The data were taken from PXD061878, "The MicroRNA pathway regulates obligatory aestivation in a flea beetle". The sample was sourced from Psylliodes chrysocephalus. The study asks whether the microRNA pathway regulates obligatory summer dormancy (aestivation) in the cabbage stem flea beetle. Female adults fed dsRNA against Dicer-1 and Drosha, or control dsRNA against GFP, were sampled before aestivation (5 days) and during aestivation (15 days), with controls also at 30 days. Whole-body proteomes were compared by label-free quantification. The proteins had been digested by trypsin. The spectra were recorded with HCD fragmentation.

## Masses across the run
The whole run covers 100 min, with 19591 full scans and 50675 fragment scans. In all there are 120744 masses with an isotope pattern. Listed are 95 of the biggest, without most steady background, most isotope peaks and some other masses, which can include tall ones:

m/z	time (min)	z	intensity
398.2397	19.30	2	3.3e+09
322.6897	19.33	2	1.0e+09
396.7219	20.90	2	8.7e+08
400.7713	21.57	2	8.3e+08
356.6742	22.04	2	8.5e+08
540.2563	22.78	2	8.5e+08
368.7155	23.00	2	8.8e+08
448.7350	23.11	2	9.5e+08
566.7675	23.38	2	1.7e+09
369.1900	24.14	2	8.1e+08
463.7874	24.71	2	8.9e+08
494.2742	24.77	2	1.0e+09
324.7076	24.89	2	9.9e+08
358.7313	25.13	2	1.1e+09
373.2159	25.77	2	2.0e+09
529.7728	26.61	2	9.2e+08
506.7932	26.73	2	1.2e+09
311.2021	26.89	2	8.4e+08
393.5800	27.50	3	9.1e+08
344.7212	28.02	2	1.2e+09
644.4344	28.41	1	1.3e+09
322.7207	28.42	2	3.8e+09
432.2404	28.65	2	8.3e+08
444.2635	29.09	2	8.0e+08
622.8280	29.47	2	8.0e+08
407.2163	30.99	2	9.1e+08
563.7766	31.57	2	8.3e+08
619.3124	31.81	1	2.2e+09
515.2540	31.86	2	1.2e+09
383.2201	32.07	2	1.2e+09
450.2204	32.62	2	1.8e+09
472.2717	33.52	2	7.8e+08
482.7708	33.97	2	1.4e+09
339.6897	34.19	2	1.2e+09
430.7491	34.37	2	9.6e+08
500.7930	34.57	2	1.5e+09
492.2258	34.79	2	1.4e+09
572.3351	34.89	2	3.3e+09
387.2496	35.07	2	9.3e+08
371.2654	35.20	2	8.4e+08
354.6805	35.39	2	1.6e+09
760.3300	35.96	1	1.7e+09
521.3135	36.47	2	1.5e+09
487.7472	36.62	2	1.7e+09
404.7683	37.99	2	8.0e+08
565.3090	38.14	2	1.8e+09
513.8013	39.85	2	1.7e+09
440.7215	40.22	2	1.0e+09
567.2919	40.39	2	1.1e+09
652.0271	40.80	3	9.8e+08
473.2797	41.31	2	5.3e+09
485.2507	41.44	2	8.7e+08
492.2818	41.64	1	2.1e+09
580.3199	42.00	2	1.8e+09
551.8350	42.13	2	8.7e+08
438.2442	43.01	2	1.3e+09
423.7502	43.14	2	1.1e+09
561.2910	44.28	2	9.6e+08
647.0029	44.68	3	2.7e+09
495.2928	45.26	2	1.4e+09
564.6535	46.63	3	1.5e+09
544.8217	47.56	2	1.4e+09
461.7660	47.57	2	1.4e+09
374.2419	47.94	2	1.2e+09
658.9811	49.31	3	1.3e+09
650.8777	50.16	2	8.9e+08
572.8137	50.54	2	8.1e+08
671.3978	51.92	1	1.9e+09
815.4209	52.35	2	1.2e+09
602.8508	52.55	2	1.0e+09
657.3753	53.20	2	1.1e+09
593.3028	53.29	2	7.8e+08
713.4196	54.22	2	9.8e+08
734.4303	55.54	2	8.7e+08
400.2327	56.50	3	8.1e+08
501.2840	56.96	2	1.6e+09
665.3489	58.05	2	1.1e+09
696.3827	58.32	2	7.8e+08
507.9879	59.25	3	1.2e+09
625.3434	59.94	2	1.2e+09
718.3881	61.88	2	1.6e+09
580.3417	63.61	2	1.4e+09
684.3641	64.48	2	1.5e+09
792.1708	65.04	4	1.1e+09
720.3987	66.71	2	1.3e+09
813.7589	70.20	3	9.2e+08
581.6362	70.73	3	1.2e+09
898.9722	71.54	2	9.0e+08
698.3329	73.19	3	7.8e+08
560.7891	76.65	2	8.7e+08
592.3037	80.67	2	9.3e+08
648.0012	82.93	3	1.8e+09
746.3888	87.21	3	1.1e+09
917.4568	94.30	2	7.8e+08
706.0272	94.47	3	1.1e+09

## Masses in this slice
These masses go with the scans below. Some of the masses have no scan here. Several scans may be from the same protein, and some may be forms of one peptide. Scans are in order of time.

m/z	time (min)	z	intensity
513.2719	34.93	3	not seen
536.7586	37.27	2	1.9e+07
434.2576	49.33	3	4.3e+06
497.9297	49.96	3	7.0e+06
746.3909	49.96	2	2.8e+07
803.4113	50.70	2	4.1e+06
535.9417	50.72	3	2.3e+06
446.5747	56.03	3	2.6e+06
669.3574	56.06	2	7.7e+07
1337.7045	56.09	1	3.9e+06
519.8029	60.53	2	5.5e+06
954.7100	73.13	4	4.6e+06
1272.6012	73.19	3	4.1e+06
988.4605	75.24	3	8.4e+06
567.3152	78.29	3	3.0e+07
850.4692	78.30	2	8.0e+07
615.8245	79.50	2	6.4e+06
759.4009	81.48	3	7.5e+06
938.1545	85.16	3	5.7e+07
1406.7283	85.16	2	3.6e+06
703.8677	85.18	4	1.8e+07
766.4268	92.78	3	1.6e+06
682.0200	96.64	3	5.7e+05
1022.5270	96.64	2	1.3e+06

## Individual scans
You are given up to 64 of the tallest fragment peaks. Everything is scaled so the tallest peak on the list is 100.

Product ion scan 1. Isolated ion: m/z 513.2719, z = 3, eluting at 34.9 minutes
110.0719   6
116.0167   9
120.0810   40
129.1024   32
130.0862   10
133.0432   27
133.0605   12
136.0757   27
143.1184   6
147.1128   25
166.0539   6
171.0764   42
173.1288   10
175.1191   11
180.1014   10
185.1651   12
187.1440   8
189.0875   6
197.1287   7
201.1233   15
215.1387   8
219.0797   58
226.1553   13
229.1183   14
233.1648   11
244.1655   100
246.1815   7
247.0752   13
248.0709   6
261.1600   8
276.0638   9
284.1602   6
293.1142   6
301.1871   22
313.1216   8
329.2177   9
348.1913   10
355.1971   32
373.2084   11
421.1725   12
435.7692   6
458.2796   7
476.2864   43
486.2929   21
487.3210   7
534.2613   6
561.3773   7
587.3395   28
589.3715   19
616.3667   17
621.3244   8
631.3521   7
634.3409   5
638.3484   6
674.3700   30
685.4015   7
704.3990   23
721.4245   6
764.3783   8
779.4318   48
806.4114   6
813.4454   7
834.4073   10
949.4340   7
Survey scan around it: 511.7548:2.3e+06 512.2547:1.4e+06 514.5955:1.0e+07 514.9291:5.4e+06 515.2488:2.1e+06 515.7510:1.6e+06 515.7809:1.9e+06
Peak assignments: 147.1128 is y(1) +K | 244.1655 is y(2) +P | 373.2084 is y(3) +E | 486.2929 is y(4) +I | 587.3395 is y(5) +T | 674.3700 is y(6) +S | 834.4073 is y(7) +C[+57.0215] | 949.4340 is y(8) +D | 329.2177 is b(3) +KSL | 476.2864 is b(4) +F | 589.3715 is b(5) +I | 704.3990 is b(6) +D | 129.1024 is y(1)-H2O | 130.0862 is y(1)-NH3 | 226.1553 is y(2)-H2O | 355.1971 is y(3)-H2O | 458.2796 is b(4)-H2O | 561.3773 is a(5) | 171.0764 is internal ST-H2O | 173.1288 is internal SL-CO | 187.1440 is internal TI-CO | 189.0875 is internal ST | 197.1287 is internal TI-H2O | 201.1233 is internal SL | 215.1387 is internal TI | 229.1183 is internal ID | 233.1648 is internal LF-CO | 248.0709 is internal C[+57.0215]S | 261.1600 is internal LF | 276.0638 is internal DC[+57.0215] | 348.1913 is internal SLF | 120.0810 is F immonium | 133.0432 is C(cam) immonium
Putative peptide: KSLFIDC[+57.0215]STIEPK [almost certain]
Source protein: 3-hydroxyisobutyrate dehydrogenase (PSYICH_LOCUS6988, A0A9P0GDR8)

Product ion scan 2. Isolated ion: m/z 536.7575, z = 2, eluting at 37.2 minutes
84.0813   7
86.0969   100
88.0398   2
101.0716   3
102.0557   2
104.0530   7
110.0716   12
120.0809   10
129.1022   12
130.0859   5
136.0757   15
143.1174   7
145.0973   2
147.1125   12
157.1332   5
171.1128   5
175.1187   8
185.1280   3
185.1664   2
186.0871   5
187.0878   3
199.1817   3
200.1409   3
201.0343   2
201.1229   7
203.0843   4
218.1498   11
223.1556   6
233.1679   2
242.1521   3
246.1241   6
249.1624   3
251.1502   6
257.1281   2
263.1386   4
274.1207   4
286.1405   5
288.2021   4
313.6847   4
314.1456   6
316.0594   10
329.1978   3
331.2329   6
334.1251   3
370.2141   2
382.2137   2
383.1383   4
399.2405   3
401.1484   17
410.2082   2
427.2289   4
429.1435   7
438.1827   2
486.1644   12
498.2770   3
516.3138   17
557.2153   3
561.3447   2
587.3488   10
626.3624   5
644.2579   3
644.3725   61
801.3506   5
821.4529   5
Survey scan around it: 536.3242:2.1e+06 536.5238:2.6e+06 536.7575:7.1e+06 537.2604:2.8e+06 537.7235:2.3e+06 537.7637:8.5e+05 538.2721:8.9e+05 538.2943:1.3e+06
Peak assignments: 147.1125 is y(1) +K | 218.1498 is y(2) +A | 331.2329 is y(3) +I | 516.3138 is y(5) +GQ | 587.3488 is y(6) +A | 644.3725 is y(7) +G | 201.0343 is b(2) +C[+39.9949]G | 316.0594 is b(3) +D | 429.1435 is b(4) +I | 486.1644 is b(5) +G | 129.1022 is y(1)-H2O | 130.0859 is y(1)-NH3 | 200.1409 is y(2)-H2O | 201.1229 is y(2)-NH3 | 401.1484 is a(4) | 143.1174 is internal IG-CO | 157.1332 is internal IA-CO | 171.1128 is internal IG | 185.1280 is internal IA | 186.0871 is internal GQ | 286.1405 is internal GDI | 314.1456 is internal GAGQ | 84.0813 is K-NH3 immonium | 86.0969 is L/I immonium | 88.0398 is D immonium | 101.0716 is Q immonium
Putative peptide: C[+39.9949]GDIGAGQIAK [more likely than not]
Source protein: 3-hydroxyisobutyrate dehydrogenase (PSYICH_LOCUS6988, A0A9P0GDR8), if the peptide is right

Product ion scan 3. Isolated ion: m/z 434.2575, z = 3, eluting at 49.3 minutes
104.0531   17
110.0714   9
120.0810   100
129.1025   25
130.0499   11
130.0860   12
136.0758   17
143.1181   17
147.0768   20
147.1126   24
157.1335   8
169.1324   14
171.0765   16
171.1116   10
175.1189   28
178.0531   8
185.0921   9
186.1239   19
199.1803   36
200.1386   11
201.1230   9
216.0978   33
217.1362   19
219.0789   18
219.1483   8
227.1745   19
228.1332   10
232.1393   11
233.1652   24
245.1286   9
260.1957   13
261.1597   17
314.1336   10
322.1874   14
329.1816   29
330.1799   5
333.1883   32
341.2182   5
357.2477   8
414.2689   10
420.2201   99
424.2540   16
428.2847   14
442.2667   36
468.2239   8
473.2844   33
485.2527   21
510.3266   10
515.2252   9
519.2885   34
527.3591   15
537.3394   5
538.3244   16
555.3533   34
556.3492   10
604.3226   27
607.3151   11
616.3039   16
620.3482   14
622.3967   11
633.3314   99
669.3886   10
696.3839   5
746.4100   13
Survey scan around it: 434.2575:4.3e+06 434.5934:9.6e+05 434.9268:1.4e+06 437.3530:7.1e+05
Peak assignments: 175.1189 is y(1) +R | 232.1393 is y(2) +G | 333.1883 is y(3) +T | 420.2201 is y(4) +S | 519.2885 is y(5) +V | 633.3314 is y(6) +N | 746.4100 is y(7) +I | 227.1745 is b(2) +LL | 442.2667 is b(4) +TN | 555.3533 is b(5) +I | 616.3039 is y(6)-NH3 | 424.2540 is b(4)-H2O | 537.3394 is b(5)-H2O | 538.3244 is b(5)-NH3 | 199.1803 is a(2) | 414.2689 is a(4) | 527.3591 is a(5) | 329.1816 is internal LTN | 341.2182 is internal NII
Putative peptide: LLTNIINVSTGR [almost certain]
Source protein: 3-hydroxyisobutyrate dehydrogenase (PSYICH_LOCUS6988, A0A9P0GDR8)

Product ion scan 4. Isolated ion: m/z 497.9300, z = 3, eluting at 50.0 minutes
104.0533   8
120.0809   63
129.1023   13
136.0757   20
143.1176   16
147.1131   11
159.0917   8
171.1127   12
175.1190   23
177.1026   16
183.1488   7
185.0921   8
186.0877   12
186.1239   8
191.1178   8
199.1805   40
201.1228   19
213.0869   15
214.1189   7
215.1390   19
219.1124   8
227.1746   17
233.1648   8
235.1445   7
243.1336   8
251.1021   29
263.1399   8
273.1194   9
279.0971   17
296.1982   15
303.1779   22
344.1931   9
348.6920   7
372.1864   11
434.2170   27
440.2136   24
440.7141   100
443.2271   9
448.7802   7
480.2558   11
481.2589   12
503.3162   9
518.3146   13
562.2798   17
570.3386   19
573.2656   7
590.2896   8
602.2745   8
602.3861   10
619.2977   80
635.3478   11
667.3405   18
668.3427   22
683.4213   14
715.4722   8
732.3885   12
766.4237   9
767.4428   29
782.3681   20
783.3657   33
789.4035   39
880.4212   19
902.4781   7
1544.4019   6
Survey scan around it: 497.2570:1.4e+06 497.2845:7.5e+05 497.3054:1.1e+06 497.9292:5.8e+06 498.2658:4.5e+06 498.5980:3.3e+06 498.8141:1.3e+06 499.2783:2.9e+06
Peak assignments: 175.1190 is y(1) +R | 303.1779 is y(3) +GA | 434.2170 is y(4) +M | 562.2798 is y(5) +Q | 619.2977 is y(6) +G | 732.3885 is y(7) +I | 789.4035 is y(8) +G | 902.4781 is y(9) +I | 273.1194 is b(3) +ASN | 372.1864 is b(4) +V | 443.2271 is b(5) +A | 590.2896 is b(6) +F | 602.2745 is y(6)-NH3 | 573.2656 is b(6)-NH3 | 344.1931 is a(4) | 104.0533 is M immonium | 120.0809 is F immonium
Putative peptide: ASNVAFIGIGQMGAR [almost certain]
Source protein: 3-hydroxyisobutyrate dehydrogenase (PSYICH_LOCUS6988, A0A9P0GDR8)

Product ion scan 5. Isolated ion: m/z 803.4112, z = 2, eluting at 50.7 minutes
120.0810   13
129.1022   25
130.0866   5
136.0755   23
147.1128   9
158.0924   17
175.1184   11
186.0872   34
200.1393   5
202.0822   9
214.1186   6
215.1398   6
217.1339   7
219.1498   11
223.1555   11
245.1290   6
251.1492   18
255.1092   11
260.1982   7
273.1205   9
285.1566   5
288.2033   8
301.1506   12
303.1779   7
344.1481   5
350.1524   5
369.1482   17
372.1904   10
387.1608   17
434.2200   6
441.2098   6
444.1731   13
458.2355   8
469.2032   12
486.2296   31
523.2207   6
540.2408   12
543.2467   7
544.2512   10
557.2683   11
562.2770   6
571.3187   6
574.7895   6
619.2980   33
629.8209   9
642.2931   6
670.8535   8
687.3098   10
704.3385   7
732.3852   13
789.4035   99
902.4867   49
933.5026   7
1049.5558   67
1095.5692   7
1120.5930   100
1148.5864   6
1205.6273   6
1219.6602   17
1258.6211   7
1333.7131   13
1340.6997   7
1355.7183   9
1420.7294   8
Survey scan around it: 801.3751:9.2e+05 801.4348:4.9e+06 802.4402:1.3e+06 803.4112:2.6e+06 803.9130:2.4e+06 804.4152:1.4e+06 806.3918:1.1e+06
Relative to scan 4, the neutral mass is about 114.04 Da heavier. Recurring here: scan 4's y(1), y(3), y(4), y(5), y(6), y(7), y(8) and y(9). Shifted by that mass: scan 4's b(3) to 387.1608 (b(4) here), b(4) to 486.2296 (b(5) here), b(5) to 557.2683 (b(6) here), b(6) to 704.3385 (b(7) here).
Peak assignments: 175.1184 is y(1) +R | 303.1779 is y(3) +GA | 434.2200 is y(4) +M | 562.2770 is y(5) +Q | 619.2980 is y(6) +G | 732.3852 is y(7) +I | 789.4035 is y(8) +G | 902.4867 is y(9) +I | 1049.5558 is y(10) +F | 1120.5930 is y(11) +A | 1219.6602 is y(12) +V | 1333.7131 is y(13) +N | 1420.7294 is y(14) +S | 186.0872 is b(2) +NA | 273.1205 is b(3) +S | 387.1608 is b(4) +N | 486.2296 is b(5) +V | 557.2683 is b(6) +A | 704.3385 is b(7) +F | 255.1092 is b(3)-H2O | 369.1482 is b(4)-H2O | 469.2032 is b(5)-NH3 | 540.2408 is b(6)-NH3 | 687.3098 is b(7)-NH3 | 158.0924 is a(2) | 458.2355 is a(5) | 202.0822 is internal SN | 214.1186 is internal NV | 285.1566 is internal NVA | 301.1506 is internal SNV | 372.1904 is internal ASNV | 120.0810 is F immonium
Putative peptide: NASNVAFIGIGQMGAR [almost certain]
Source protein: 3-hydroxyisobutyrate dehydrogenase (PSYICH_LOCUS6988, A0A9P0GDR8)

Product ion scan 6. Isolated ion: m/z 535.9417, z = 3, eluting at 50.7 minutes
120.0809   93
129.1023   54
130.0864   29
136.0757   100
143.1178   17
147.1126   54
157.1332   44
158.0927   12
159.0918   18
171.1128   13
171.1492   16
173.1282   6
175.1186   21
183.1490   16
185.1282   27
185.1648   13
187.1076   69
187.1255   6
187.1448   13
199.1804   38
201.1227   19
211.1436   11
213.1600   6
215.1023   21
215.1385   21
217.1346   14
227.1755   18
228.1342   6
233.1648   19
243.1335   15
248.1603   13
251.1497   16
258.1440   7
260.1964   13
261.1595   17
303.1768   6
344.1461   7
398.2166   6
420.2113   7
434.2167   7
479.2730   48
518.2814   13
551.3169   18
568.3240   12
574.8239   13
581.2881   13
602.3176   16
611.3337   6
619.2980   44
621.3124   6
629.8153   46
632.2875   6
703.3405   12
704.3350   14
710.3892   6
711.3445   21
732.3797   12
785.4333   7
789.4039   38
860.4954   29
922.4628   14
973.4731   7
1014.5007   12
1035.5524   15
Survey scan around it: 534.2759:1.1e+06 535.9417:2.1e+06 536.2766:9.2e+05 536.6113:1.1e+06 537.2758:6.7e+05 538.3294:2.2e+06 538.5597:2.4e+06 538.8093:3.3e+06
The same neutral mass as scan 5, at another charge and at about the same time. Recurring here: scan 5's b(7), y(1), y(3), y(4), y(6), y(7) and y(8).
Peak assignments: 175.1186 is y(1) +R | 303.1768 is y(3) +GA | 434.2167 is y(4) +M | 619.2980 is y(6) +GQ | 732.3797 is y(7) +I | 789.4039 is y(8) +G | 704.3350 is b(7) | 158.0927 is a(2) | 120.0809 is F immonium
Putative peptide: NASNVAFIGIGQMGAR [highly likely]
Source protein: 3-hydroxyisobutyrate dehydrogenase (PSYICH_LOCUS6988, A0A9P0GDR8)

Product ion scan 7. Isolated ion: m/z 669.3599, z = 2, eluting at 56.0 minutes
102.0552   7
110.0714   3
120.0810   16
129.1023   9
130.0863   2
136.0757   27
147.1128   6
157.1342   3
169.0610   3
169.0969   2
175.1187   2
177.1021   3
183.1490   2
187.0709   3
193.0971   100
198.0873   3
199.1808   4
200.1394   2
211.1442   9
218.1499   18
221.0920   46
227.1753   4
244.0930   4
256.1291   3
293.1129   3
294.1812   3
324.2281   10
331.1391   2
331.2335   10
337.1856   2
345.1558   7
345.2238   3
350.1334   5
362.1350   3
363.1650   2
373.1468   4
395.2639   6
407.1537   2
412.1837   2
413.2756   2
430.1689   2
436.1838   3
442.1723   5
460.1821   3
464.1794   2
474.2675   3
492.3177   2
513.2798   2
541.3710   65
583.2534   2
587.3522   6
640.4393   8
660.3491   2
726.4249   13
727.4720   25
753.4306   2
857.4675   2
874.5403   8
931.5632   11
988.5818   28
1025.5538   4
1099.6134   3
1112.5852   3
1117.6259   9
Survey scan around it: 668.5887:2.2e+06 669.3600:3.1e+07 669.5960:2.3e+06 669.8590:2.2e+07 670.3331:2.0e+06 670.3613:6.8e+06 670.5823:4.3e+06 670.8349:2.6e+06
Peak assignments: 147.1128 is y(1) +K | 218.1499 is y(2) +A | 331.2335 is y(3) +I | 541.3710 is y(5) +PL | 640.4393 is y(6) +V | 727.4720 is y(7) +S | 874.5403 is y(8) +F | 931.5632 is y(9) +G | 988.5818 is y(10) +G | 1117.6259 is y(11) +E | 221.0920 is b(2) +GY | 350.1334 is b(3) +E | 407.1537 is b(4) +G | 464.1794 is b(5) +G | 129.1023 is y(1)-H2O | 130.0863 is y(1)-NH3 | 200.1394 is y(2)-H2O | 1099.6134 is y(11)-H2O | 193.0971 is a(2) | 436.1838 is a(5) | 660.3491 is precursor-H2O²⁺ | 169.0610 is internal EG-H2O | 183.1490 is internal PL-CO | 187.0709 is internal EG | 199.1808 is internal LI-CO | 211.1442 is internal PL | 227.1753 is internal LI | 244.0930 is internal EGG | 293.1129 is internal YE | 324.2281 is internal PLI | 395.2639 is internal PLIA | 102.0552 is E immonium | 120.0810 is F immonium | 136.0757 is Y immonium
Putative peptide: GYEGGFSVPLIAK [almost certain]
Source protein: 3-hydroxyisobutyrate dehydrogenase (PSYICH_LOCUS6988, A0A9P0GDR8)

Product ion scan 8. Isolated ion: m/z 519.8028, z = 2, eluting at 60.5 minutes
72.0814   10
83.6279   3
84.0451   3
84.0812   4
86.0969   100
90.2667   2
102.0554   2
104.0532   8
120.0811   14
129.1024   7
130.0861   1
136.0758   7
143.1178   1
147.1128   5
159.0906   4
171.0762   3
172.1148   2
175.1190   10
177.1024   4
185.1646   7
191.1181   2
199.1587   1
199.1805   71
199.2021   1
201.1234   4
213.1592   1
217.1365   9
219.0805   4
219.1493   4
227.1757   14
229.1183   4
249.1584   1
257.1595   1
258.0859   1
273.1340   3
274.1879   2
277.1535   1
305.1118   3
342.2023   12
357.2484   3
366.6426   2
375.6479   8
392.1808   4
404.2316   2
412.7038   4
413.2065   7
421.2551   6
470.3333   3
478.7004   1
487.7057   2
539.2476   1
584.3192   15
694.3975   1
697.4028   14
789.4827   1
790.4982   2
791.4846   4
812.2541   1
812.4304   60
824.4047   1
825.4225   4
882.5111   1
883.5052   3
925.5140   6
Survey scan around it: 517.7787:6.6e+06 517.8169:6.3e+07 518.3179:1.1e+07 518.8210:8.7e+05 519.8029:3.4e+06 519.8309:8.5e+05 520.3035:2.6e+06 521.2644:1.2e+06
Peak assignments: 175.1190 is y(1) +R | 274.1879 is y(2) +V | 421.2551 is y(3) +F | 584.3192 is y(4) +Y | 697.4028 is y(5) +L | 812.4304 is y(6) +D | 925.5140 is y(7) +I | 227.1757 is b(2) +LI | 342.2023 is b(3) +D | 257.1595 is y(2)-NH3 | 404.2316 is y(3)-NH3 | 199.1805 is a(2) | 201.1234 is internal ID-CO | 229.1183 is internal ID | 249.1584 is internal LY-CO | 277.1535 is internal LY | 392.1808 is internal DLY | 539.2476 is internal DLYF | 72.0814 is V immonium | 86.0969 is L/I immonium | 120.0811 is F immonium | 136.0758 is Y immonium
Putative peptide: LIDLYFVR [almost certain]
Source protein: Trafficking protein particle complex subunit 5 (PSYICH_LOCUS6954, A0A9P0CT50)

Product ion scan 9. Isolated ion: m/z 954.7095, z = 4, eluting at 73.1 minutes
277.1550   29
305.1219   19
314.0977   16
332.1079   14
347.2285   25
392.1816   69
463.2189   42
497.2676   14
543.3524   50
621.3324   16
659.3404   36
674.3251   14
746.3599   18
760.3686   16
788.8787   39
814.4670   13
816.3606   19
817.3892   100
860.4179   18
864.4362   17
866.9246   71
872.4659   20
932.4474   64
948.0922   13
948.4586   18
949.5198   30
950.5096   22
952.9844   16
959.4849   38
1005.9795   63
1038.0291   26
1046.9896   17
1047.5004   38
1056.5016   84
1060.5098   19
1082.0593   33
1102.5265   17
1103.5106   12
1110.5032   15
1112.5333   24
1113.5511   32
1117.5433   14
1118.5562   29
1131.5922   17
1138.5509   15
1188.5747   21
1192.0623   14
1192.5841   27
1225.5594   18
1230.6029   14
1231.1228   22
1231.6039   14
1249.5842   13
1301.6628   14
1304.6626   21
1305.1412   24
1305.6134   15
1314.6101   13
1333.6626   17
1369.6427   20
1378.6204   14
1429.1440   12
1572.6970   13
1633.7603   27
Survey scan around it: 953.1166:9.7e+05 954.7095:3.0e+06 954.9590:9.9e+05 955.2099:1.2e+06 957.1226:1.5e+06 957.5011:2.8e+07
Peak assignments: 347.2285 is y(3) +LSK | 543.3524 is y(5) +PV | 872.4659 is y(8) +EAE | 1131.5922 is y(10) +MK | 1333.6626 is y(12) +SD | 760.3686 is y(14)²⁺ +AD | 788.8787 is y(15)²⁺ +G | 1633.7603 is y(16) +G | 817.3892 is y(16)²⁺ | 866.9246 is y(17)²⁺ +V | 932.4474 is y(18)²⁺ +M | 1005.9795 is y(19)²⁺ +F | 1056.5016 is y(20)²⁺ +T | 1192.0623 is y(23)²⁺ +GTL | 1249.5842 is y(24)²⁺ +D | 277.1550 is b(2) +YI | 392.1816 is b(3) +D | 463.2189 is b(4) +A | 659.3404 is b(6) +PV | 746.3599 is b(7) +S | 860.4179 is b(9) +GG | 959.4849 is b(10) +V | 1060.5098 is b(11) +T | 1117.5433 is b(12) +G | 1188.5747 is b(13) +A | 1047.5004 is y(20)-H2O²⁺ | 1305.6134 is y(25)-NH3²⁺ | 1369.6427 is y(27)-NH3²⁺ | 1572.6970 is b(17)-H2O | 497.2676 is internal PVSGGV | 1118.5562 is b(12) isotope
Putative peptide: YIDAPVSGGVTGAEDGTLTFMVGGADSDMKEAEPVLSK at M+1 [almost certain]
Source protein: 3-hydroxyisobutyrate dehydrogenase (PSYICH_LOCUS6988, A0A9P0GDR8)

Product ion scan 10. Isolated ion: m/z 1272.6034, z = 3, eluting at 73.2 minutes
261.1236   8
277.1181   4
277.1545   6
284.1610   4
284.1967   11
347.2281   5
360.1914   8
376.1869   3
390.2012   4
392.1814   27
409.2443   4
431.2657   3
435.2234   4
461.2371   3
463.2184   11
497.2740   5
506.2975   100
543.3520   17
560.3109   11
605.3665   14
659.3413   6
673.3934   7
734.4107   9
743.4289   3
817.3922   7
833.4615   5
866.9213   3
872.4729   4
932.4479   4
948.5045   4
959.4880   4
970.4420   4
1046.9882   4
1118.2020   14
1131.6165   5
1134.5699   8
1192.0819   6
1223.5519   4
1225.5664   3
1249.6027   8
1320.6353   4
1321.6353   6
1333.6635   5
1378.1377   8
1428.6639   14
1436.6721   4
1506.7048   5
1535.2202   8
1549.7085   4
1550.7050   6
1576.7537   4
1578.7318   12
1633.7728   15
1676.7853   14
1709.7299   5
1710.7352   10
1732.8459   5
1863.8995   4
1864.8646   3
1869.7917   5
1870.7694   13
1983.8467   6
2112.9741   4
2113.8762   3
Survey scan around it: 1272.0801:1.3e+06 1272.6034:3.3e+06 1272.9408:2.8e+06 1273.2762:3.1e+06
Peak assignments: 347.2281 is y(3) +LSK | 543.3520 is y(5) +PV | 743.4289 is y(7) +AE | 872.4729 is y(8) +E | 1131.6165 is y(10) +MK | 1333.6635 is y(12) +SD | 1576.7537 is y(15) +GAD | 1633.7728 is y(16) +G | 817.3922 is y(16)²⁺ | 1732.8459 is y(17) +V | 866.9213 is y(17)²⁺ | 1863.8995 is y(18) +M | 932.4479 is y(18)²⁺ | 1192.0819 is y(23)²⁺ | 1249.6027 is y(24)²⁺ +D | 1378.1377 is y(27)²⁺ +GAE | 1428.6639 is y(28)²⁺ +T | 1506.7048 is y(30)²⁺ +GV | 1535.2202 is y(31)²⁺ +G | 1578.7318 is y(32)²⁺ +S | 1676.7853 is y(34)²⁺ +PV | 277.1545 is b(2) +YI | 392.1814 is b(3) +D | 463.2184 is b(4) +A | 659.3413 is b(6) +PV | 959.4880 is b(10) | 435.2234 is a(4) | 284.1610 is internal PVS | 497.2740 is internal PVSGGV
Putative peptide: YIDAPVSGGVTGAEDGTLTFMVGGADSDMKEAEPVLSK at M+1 [almost certain]
Source protein: 3-hydroxyisobutyrate dehydrogenase (PSYICH_LOCUS6988, A0A9P0GDR8)

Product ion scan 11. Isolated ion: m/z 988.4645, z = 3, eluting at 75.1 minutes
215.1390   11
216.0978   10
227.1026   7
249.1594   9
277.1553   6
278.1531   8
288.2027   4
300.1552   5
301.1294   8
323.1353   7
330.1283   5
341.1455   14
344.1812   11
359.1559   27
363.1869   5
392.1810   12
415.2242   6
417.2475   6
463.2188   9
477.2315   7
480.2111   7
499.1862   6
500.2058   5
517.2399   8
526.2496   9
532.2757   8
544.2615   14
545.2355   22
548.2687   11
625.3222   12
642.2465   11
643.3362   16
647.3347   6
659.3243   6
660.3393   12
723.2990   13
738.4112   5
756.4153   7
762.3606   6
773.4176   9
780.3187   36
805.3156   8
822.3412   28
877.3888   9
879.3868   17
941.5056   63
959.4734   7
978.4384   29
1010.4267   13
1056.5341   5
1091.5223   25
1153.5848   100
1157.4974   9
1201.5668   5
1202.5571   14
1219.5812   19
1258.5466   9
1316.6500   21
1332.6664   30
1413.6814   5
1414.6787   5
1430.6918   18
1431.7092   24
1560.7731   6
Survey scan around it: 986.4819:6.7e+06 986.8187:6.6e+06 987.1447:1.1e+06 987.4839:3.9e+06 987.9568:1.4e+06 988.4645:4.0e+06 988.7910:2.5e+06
Peak assignments: 278.1531 is y(2) +MK | 480.2111 is y(4) +SD | 723.2990 is y(7) +GAD | 780.3187 is y(8) +G | 879.3868 is y(9) +V | 1010.4267 is y(10) +M | 1157.4974 is y(11) +F | 1258.5466 is y(12) +T | 277.1553 is b(2) +YI | 392.1810 is b(3) +D | 463.2188 is b(4) +A | 959.4734 is b(10) | 249.1594 is a(2)
Putative peptide: YIDAPVSGGVTGAEDGTLTFMVGGADSDMK at M+2 [highly likely]
Source protein: 3-hydroxyisobutyrate dehydrogenase (PSYICH_LOCUS6988, A0A9P0GDR8)

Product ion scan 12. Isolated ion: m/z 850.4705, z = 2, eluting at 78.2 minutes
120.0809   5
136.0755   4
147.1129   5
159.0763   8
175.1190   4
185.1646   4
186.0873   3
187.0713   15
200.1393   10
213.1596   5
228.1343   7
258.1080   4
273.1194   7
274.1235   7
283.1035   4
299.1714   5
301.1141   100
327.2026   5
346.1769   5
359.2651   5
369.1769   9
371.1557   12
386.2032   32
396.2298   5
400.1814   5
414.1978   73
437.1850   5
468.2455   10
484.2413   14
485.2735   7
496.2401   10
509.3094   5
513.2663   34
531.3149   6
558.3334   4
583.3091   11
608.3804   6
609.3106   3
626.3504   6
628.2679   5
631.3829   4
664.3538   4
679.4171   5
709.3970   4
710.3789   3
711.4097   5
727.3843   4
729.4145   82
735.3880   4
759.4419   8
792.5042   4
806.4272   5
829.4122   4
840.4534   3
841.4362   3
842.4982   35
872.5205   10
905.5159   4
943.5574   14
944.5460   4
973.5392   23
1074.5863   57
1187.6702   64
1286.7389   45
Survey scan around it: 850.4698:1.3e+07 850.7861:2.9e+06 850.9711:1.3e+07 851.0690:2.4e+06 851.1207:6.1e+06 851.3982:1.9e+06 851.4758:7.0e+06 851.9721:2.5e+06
Peak assignments: 147.1129 is y(1) +K | 359.2651 is y(3) +IV | 531.3149 is y(5) +GD | 729.4145 is y(7) +PT | 842.4982 is y(8) +L | 973.5392 is y(9) +M | 1074.5863 is y(10) +T | 1187.6702 is y(11) +I | 1286.7389 is y(12) +V | 187.0713 is b(2) +DA | 301.1141 is b(3) +N | 414.1978 is b(4) +I | 513.2663 is b(5) +V | 626.3504 is b(6) +I | 711.4097 is y(7)-H2O | 283.1035 is b(3)-H2O | 496.2401 is b(5)-NH3 | 710.3789 is b(7)-NH3 | 159.0763 is a(2) | 273.1194 is a(3) | 386.2032 is a(4) | 485.2735 is a(5) | 185.1646 is internal IV-CO | 186.0873 is internal AN | 200.1393 is internal NI-CO | 213.1596 is internal IV | 228.1343 is internal NI | 299.1714 is internal ANI | 327.2026 is internal NIV | 346.1769 is internal ITM | 371.1557 is internal PTGD | 484.2413 is internal PTGDI | 583.3091 is internal PTGDIV
Putative peptide: DANIVITMLPTGDIVK [almost certain]
Source protein: 3-hydroxyisobutyrate dehydrogenase (PSYICH_LOCUS6988, A0A9P0GDR8)
Further peaks fit a co-eluting peptide: LC[+57.0215]YVALDFEQEMATAAASTSLEK (3+), giving 274.1235 is b(2) | 437.1850 is b(3) | 664.3538 is y(6) | 735.3880 is y(7) | 806.4272 is y(8)

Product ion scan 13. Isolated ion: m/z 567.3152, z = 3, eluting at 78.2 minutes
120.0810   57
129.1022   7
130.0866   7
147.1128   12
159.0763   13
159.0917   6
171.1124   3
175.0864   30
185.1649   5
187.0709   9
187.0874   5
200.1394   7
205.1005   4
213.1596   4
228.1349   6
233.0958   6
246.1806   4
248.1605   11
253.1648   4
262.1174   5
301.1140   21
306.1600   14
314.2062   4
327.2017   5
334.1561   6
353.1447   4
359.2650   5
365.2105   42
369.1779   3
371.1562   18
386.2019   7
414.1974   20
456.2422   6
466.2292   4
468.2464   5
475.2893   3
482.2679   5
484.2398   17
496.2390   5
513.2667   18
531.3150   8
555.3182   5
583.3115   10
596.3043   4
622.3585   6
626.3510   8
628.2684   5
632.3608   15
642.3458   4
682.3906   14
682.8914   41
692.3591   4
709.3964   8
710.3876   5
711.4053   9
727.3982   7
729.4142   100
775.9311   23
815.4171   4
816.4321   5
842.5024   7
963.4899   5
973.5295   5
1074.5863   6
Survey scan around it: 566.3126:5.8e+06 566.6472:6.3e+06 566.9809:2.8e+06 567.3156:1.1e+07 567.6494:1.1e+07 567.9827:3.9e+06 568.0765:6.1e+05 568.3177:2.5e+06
The same neutral mass as scan 12, in a different charge state and at about the same time. Shared peaks include that scan's b(6), y(1), y(3), y(5), y(7), y(8), y(9) and y(10).
Peak assignments: 147.1128 is y(1) +K | 246.1806 is y(2) +V | 359.2650 is y(3) +I | 531.3150 is y(5) +GD | 632.3608 is y(6) +T | 729.4142 is y(7) +P | 365.2105 is y(7)²⁺ | 842.5024 is y(8) +L | 973.5295 is y(9) +M | 1074.5863 is y(10) +T | 187.0709 is b(2) +DA | 301.1140 is b(3) +N | 414.1974 is b(4) +I | 513.2667 is b(5) +V | 626.3510 is b(6) +I | 727.3982 is b(7) +T | 129.1022 is y(1)-H2O | 130.0866 is y(1)-NH3 | 711.4053 is y(7)-H2O | 496.2390 is b(5)-NH3 | 159.0763 is a(2) | 386.2019 is a(4) | 185.1649 is internal IV-CO | 200.1394 is internal NI-CO | 205.1005 is internal TM-CO | 213.1596 is internal IV | 228.1349 is internal NI | 233.0958 is internal TM | 314.2062 is internal VIT | 327.2017 is internal NIV | 371.1562 is internal PTGD | 484.2398 is internal PTGDI | 583.3115 is internal PTGDIV
Putative peptide: DANIVITMLPTGDIVK [almost certain]
Source protein: 3-hydroxyisobutyrate dehydrogenase (PSYICH_LOCUS6988, A0A9P0GDR8)

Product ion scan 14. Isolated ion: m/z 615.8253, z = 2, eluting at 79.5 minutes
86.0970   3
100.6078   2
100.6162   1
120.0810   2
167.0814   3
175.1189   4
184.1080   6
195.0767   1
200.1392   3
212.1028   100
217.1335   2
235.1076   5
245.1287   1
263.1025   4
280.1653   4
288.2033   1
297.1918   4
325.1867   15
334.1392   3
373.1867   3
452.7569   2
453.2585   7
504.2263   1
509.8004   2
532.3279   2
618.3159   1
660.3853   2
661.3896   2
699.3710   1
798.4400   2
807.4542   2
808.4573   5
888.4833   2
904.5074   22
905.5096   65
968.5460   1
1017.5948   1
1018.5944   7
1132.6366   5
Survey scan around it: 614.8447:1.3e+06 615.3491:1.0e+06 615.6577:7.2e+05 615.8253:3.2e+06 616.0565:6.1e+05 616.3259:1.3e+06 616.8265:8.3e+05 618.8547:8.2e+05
Peak assignments: 699.3710 is y(5) | 798.4400 is y(6) +V | 968.5460 is y(8) +AV | 263.1025 is b(2) +DF | 334.1392 is b(3) +A | 235.1076 is a(2) | 86.0970 is L/I immonium | 120.0810 is F immonium
Putative peptide: DFAVVYEFLK [highly likely]
Source protein: 3-hydroxyisobutyrate dehydrogenase (PSYICH_LOCUS6988, A0A9P0GDR8)

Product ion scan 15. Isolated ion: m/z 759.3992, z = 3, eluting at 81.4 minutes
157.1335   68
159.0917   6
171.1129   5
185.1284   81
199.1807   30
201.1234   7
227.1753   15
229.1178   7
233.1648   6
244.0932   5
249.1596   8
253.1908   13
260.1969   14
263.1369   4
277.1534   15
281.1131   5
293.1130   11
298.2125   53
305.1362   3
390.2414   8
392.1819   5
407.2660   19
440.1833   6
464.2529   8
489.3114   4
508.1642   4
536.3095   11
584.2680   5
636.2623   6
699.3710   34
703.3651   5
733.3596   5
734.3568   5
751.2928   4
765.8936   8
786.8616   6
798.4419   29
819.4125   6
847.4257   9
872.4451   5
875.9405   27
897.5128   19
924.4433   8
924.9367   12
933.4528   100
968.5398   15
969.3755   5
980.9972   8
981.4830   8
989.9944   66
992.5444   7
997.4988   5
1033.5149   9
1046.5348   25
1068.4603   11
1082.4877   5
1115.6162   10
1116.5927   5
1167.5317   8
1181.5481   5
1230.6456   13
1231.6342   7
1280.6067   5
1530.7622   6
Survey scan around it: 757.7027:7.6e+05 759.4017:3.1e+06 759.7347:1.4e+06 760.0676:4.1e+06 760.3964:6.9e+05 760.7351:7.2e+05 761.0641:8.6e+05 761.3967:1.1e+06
Against scan 14, this peptide measures about 1045.54 Da heavier. Recurring here: that scan's y(5), y(6) and y(8).
Peak assignments: 260.1969 is y(2) +LK | 407.2660 is y(3) +F | 536.3095 is y(4) +E | 699.3710 is y(5) +Y | 798.4419 is y(6) +V | 897.5128 is y(7) +V | 968.5398 is y(8) +A | 1115.6162 is y(9) +F | 1230.6456 is y(10) +D | 1530.7622 is y(13) +GDK | 765.8936 is y(13)²⁺ | 847.4257 is y(14)²⁺ +Y | 875.9405 is y(15)²⁺ +G | 933.4528 is y(16)²⁺ +N[+0.9840] | 989.9944 is y(17)²⁺ +L | 185.1284 is b(2) +AL | 298.2125 is b(3) +I | 390.2414 is y(3)-NH3 | 924.4433 is y(16)-H2O²⁺ | 924.9367 is y(16)-NH3²⁺ | 980.9972 is y(17)-H2O²⁺ | 981.4830 is y(17)-NH3²⁺ | 157.1335 is a(2) | 171.1129 is internal AV | 199.1807 is internal LI-CO | 201.1234 is internal LN[+0.9840]-CO | 227.1753 is internal LI | 229.1178 is internal LN[+0.9840] | 263.1369 is internal VY | 293.1130 is internal YE | 392.1819 is internal VYE | 440.1833 is internal YEF
Putative peptide: ALILN[+0.9840]GYGDKDFAVVYEFLK [almost certain]
Source protein: 3-hydroxyisobutyrate dehydrogenase (PSYICH_LOCUS6988, A0A9P0GDR8)

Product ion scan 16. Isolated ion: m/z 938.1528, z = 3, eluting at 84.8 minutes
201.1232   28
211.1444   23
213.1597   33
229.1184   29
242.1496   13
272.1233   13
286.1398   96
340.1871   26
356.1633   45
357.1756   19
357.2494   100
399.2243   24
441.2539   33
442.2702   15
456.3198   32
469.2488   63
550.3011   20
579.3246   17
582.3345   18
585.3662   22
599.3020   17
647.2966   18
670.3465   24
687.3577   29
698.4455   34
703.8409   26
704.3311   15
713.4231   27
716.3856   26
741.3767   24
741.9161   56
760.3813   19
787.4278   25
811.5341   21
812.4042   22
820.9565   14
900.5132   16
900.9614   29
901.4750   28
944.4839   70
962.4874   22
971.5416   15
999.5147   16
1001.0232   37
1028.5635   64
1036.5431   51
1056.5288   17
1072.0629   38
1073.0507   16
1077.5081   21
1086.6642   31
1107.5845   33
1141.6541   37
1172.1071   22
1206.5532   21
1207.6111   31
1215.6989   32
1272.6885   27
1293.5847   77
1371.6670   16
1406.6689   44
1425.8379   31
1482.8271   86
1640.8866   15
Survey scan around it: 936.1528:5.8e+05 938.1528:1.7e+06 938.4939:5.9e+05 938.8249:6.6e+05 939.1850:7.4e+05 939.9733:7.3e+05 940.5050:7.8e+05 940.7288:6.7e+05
Peak assignments: 579.3246 is y(4) | 716.3856 is y(5) +H | 787.4278 is y(6) +A | 900.5132 is y(7) +L | 971.5416 is y(8) +A | 1028.5635 is y(9) +G | 1141.6541 is y(10) +L | 1272.6885 is y(11) +M | 1482.8271 is y(13) +PL | 741.9161 is y(13)²⁺ | 1640.8866 is y(15) +GT | 820.9565 is y(15)²⁺ | 900.9614 is y(16)²⁺ +C[+57.0215] | 944.4839 is y(17)²⁺ +S | 1001.0232 is y(18)²⁺ +L | 1036.5431 is y(19)²⁺ +A | 1072.0629 is y(20)²⁺ +A | 1107.5845 is y(21)²⁺ +A | 1172.1071 is y(22)²⁺ +E | 1207.6111 is y(23)²⁺ +A | 229.1184 is b(2) +DL | 286.1398 is b(3) +G | 399.2243 is b(4) +L | 599.3020 is b(6) +AE | 670.3465 is b(7) +A | 741.3767 is b(8) +A | 201.1232 is a(2) | 211.1444 is internal PL | 242.1496 is internal QI | 272.1233 is internal AEA
Putative peptide: DLGLAEAAALSC[+57.0215]GTPLMLGALAHQIYR [almost certain]
Source protein: 3-hydroxyisobutyrate dehydrogenase (PSYICH_LOCUS6988, A0A9P0GDR8)

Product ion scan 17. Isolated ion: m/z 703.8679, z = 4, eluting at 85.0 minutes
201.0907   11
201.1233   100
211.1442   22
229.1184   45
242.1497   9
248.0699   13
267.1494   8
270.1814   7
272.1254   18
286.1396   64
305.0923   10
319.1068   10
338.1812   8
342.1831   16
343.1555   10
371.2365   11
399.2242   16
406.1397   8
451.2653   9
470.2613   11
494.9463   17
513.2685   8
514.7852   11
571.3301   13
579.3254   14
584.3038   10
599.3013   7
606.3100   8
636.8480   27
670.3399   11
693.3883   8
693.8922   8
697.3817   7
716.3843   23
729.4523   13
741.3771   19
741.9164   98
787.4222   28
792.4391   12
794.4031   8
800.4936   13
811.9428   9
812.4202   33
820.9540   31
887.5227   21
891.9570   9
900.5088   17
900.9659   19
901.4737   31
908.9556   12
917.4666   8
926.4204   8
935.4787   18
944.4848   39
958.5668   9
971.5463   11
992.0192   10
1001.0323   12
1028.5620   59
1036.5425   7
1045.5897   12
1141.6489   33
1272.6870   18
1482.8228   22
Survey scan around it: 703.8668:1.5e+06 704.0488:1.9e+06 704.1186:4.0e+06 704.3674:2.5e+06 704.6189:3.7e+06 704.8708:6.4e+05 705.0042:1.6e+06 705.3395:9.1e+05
The same neutral mass as scan 16, at another charge and at about the same time. Shared peaks include scan 16's y(11), y(13), y(13)²⁺, y(15)²⁺, y(16)²⁺, y(17)²⁺, y(18)²⁺ and y(19)²⁺.
Peak assignments: 338.1812 is y(2) +YR | 451.2653 is y(3) +I | 579.3254 is y(4) +Q | 716.3843 is y(5) +H | 787.4222 is y(6) +A | 900.5088 is y(7) +L | 971.5463 is y(8) +A | 1028.5620 is y(9) +G | 514.7852 is y(9)²⁺ | 1141.6489 is y(10) +L | 571.3301 is y(10)²⁺ | 1272.6870 is y(11) +M | 636.8480 is y(11)²⁺ | 693.3883 is y(12)²⁺ +L | 1482.8228 is y(13) +P | 741.9164 is y(13)²⁺ | 494.9463 is y(13)³⁺ | 792.4391 is y(14)²⁺ +T | 820.9540 is y(15)²⁺ +G | 900.9659 is y(16)²⁺ +C[+57.0215] | 944.4848 is y(17)²⁺ +S | 1001.0323 is y(18)²⁺ +L | 1036.5425 is y(19)²⁺ +A | 229.1184 is b(2) +DL | 286.1396 is b(3) +G | 399.2242 is b(4) +L | 470.2613 is b(5) +A | 599.3013 is b(6) +E | 670.3399 is b(7) +A | 741.3771 is b(8) +A | 812.4202 is b(9) +A | 811.9428 is y(15)-H2O²⁺ | 891.9570 is y(16)-H2O²⁺ | 935.4787 is y(17)-H2O²⁺ | 992.0192 is y(18)-H2O²⁺ | 794.4031 is b(9)-H2O | 201.1233 is a(2) | 211.1442 is internal PL | 242.1497 is internal QI | 248.0699 is internal SC[+57.0215] | 272.1254 is internal AEA | 305.0923 is internal SC[+57.0215]G | 319.1068 is internal C[+57.0215]GT | 342.1831 is internal PLM | 406.1397 is internal SC[+57.0215]GT | 693.8922 is y(12)²⁺ isotope | 901.4737 is y(16)²⁺ isotope
Putative peptide: DLGLAEAAALSC[+57.0215]GTPLMLGALAHQIYR [almost certain]
Source protein: 3-hydroxyisobutyrate dehydrogenase (PSYICH_LOCUS6988, A0A9P0GDR8)

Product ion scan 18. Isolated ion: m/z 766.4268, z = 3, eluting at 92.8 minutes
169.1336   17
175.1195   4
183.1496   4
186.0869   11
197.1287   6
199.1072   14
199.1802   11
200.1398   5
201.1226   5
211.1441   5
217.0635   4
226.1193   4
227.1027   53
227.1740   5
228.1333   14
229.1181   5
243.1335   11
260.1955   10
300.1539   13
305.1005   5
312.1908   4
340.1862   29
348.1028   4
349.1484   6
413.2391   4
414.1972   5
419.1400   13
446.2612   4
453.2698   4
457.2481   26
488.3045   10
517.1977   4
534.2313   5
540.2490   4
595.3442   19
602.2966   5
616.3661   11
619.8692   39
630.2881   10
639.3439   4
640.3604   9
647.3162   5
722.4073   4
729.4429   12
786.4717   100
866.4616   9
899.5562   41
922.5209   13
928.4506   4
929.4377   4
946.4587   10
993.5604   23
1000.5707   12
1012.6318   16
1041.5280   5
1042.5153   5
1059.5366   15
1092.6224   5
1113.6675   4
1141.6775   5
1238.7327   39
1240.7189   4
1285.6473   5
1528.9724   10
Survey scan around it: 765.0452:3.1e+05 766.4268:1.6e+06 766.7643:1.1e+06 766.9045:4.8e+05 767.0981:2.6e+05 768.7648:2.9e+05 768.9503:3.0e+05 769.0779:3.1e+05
Peak assignments: 260.1955 is y(2) +LK | 488.3045 is y(4) +DI | 616.3661 is y(5) +Q | 729.4429 is y(6) +L | 786.4717 is y(7) +G | 899.5562 is y(8) +L | 1012.6318 is y(9) +I | 1141.6775 is y(10) +E | 1238.7327 is y(11) +P | 619.8692 is y(11)²⁺ | 186.0869 is b(2) +GQ | 534.2313 is b(5) +SNF | 647.3162 is b(6) +I | 946.4587 is b(9) +LEG | 1059.5366 is b(10) +L | 1285.6473 is b(12) +PE | 517.1977 is b(5)-NH3 | 630.2881 is b(6)-NH3 | 928.4506 is b(9)-H2O | 929.4377 is b(9)-NH3 | 1041.5280 is b(10)-H2O | 1042.5153 is b(10)-NH3 | 183.1496 is internal LP-CO | 199.1072 is internal PE-CO | 199.1802 is internal IL-CO | 201.1226 is internal DI-CO | 211.1441 is internal LP | 227.1027 is internal PE | 227.1740 is internal IL | 229.1181 is internal DI | 243.1335 is internal LE | 300.1539 is internal LEG | 340.1862 is internal LPE | 349.1484 is internal SNF | 413.2391 is internal ILEG | 414.1972 is internal GLQD | 453.2698 is internal LPEI
Putative peptide: GQSNFILEGLPEILGLQDILK [almost certain]
Source protein: Uncharacterized protein (PSYICH_LOCUS2839, A0A9P0CM61)

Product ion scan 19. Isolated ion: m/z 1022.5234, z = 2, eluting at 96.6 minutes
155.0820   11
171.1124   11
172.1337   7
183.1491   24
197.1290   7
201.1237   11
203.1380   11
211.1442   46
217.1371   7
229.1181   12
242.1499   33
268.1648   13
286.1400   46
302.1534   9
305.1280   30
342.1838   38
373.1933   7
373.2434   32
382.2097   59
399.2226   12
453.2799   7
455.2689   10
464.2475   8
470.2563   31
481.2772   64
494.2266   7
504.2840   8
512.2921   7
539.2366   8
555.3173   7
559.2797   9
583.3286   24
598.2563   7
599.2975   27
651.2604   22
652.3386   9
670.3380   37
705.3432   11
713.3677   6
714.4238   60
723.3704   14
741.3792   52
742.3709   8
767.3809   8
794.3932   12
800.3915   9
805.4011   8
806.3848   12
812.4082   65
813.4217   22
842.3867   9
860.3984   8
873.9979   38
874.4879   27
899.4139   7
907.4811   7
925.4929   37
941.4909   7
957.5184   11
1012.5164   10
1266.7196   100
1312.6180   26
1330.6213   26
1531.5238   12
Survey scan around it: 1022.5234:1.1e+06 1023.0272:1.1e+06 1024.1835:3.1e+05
Against scan 16, the neutral mass is about 768.40 Da lighter. Recurring here: that scan's b(2), b(3), b(4), b(6), b(7) and b(8). Shifted by that mass: that scan's y(8) to 203.1380 (y(2) here), y(10) to 373.2434 (y(4) here), y(11) to 504.2840 (y(5) here), y(13) to 714.4238 (y(7) here).
Peak assignments: 203.1380 is y(2) +AL | 373.2434 is y(4) +LG | 504.2840 is y(5) +M | 714.4238 is y(7) +PL | 229.1181 is b(2) +DL | 286.1400 is b(3) +G | 399.2226 is b(4) +L | 470.2563 is b(5) +A | 599.2975 is b(6) +E | 670.3380 is b(7) +A | 741.3792 is b(8) +A | 812.4082 is b(9) +A | 925.4929 is b(10) +L | 1012.5164 is b(11) +S | 1330.6213 is b(14) +C[+57.0215]GT | 242.1499 is y(3)-H2O | 652.3386 is b(7)-H2O | 723.3704 is b(8)-H2O | 794.3932 is b(9)-H2O | 907.4811 is b(10)-H2O | 1312.6180 is b(14)-H2O | 201.1237 is a(2) | 171.1124 is internal LG | 183.1491 is internal PL-CO | 211.1442 is internal PL | 302.1534 is internal MLG | 342.1838 is internal PLM | 455.2689 is internal PLML | 512.2921 is internal PLMLG | 583.3286 is internal PLMLGA
Putative peptide: DLGLAEAAALSC[+57.0215]GTPLMLGAL [almost certain]
Source protein: 3-hydroxyisobutyrate dehydrogenase (PSYICH_LOCUS6988, A0A9P0GDR8)

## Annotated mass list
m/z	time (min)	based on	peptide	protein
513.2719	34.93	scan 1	KSLFIDC[+57.0215]STIEPK	3-hydroxyisobutyrate dehydrogenase (A0A9P0GDR8)
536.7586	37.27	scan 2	C[+39.9949]GDIGAGQIAK (uncertain)	3-hydroxyisobutyrate dehydrogenase (A0A9P0GDR8), if the peptide is right
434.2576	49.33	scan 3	LLTNIINVSTGR	3-hydroxyisobutyrate dehydrogenase (A0A9P0GDR8)
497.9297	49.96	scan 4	ASNVAFIGIGQMGAR	3-hydroxyisobutyrate dehydrogenase (A0A9P0GDR8)
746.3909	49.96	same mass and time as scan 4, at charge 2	ASNVAFIGIGQMGAR	3-hydroxyisobutyrate dehydrogenase (A0A9P0GDR8)
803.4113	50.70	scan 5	NASNVAFIGIGQMGAR	3-hydroxyisobutyrate dehydrogenase (A0A9P0GDR8)
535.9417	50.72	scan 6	NASNVAFIGIGQMGAR	3-hydroxyisobutyrate dehydrogenase (A0A9P0GDR8)
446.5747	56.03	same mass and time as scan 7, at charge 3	GYEGGFSVPLIAK	3-hydroxyisobutyrate dehydrogenase (A0A9P0GDR8)
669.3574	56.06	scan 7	GYEGGFSVPLIAK	3-hydroxyisobutyrate dehydrogenase (A0A9P0GDR8)
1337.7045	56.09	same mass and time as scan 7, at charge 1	GYEGGFSVPLIAK	3-hydroxyisobutyrate dehydrogenase (A0A9P0GDR8)
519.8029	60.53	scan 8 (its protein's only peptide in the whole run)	LIDLYFVR	Trafficking protein particle complex subunit 5 (A0A9P0CT50) (rests on one peptide)
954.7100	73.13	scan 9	YIDAPVSGGVTGAEDGTLTFMVGGADSDMKEAEPVLSK at M+1	3-hydroxyisobutyrate dehydrogenase (A0A9P0GDR8)
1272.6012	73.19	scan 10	YIDAPVSGGVTGAEDGTLTFMVGGADSDMKEAEPVLSK at M+1	3-hydroxyisobutyrate dehydrogenase (A0A9P0GDR8)
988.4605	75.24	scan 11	YIDAPVSGGVTGAEDGTLTFMVGGADSDMK at M+2	3-hydroxyisobutyrate dehydrogenase (A0A9P0GDR8)
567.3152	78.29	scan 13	DANIVITMLPTGDIVK	3-hydroxyisobutyrate dehydrogenase (A0A9P0GDR8)
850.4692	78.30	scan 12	DANIVITMLPTGDIVK	3-hydroxyisobutyrate dehydrogenase (A0A9P0GDR8)
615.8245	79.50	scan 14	DFAVVYEFLK	3-hydroxyisobutyrate dehydrogenase (A0A9P0GDR8)
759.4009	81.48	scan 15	ALILN[+0.9840]GYGDKDFAVVYEFLK	3-hydroxyisobutyrate dehydrogenase (A0A9P0GDR8)
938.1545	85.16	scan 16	DLGLAEAAALSC[+57.0215]GTPLMLGALAHQIYR	3-hydroxyisobutyrate dehydrogenase (A0A9P0GDR8)
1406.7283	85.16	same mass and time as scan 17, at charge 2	DLGLAEAAALSC[+57.0215]GTPLMLGALAHQIYR	3-hydroxyisobutyrate dehydrogenase (A0A9P0GDR8)
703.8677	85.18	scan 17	DLGLAEAAALSC[+57.0215]GTPLMLGALAHQIYR	3-hydroxyisobutyrate dehydrogenase (A0A9P0GDR8)
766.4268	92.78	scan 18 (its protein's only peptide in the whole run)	GQSNFILEGLPEILGLQDILK	Uncharacterized protein (A0A9P0CM61) (rests on one peptide)
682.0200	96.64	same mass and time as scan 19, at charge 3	DLGLAEAAALSC[+57.0215]GTPLMLGAL	3-hydroxyisobutyrate dehydrogenase (A0A9P0GDR8)
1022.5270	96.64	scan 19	DLGLAEAAALSC[+57.0215]GTPLMLGAL	3-hydroxyisobutyrate dehydrogenase (A0A9P0GDR8)

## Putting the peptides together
- Scans 1, 3, 4, 5, 6, 7, 9, 10, 11, 12, 13, 14, 15, 16, 17 and 19: 12 peptides of 3-hydroxyisobutyrate dehydrogenase (PSYICH_LOCUS6988, A0A9P0GDR8). These scans cover residues 17-32, 72-87, 103-115, 131-168, 216-227 and 249-308 of its 312 residues. Scan 2 may belong here too.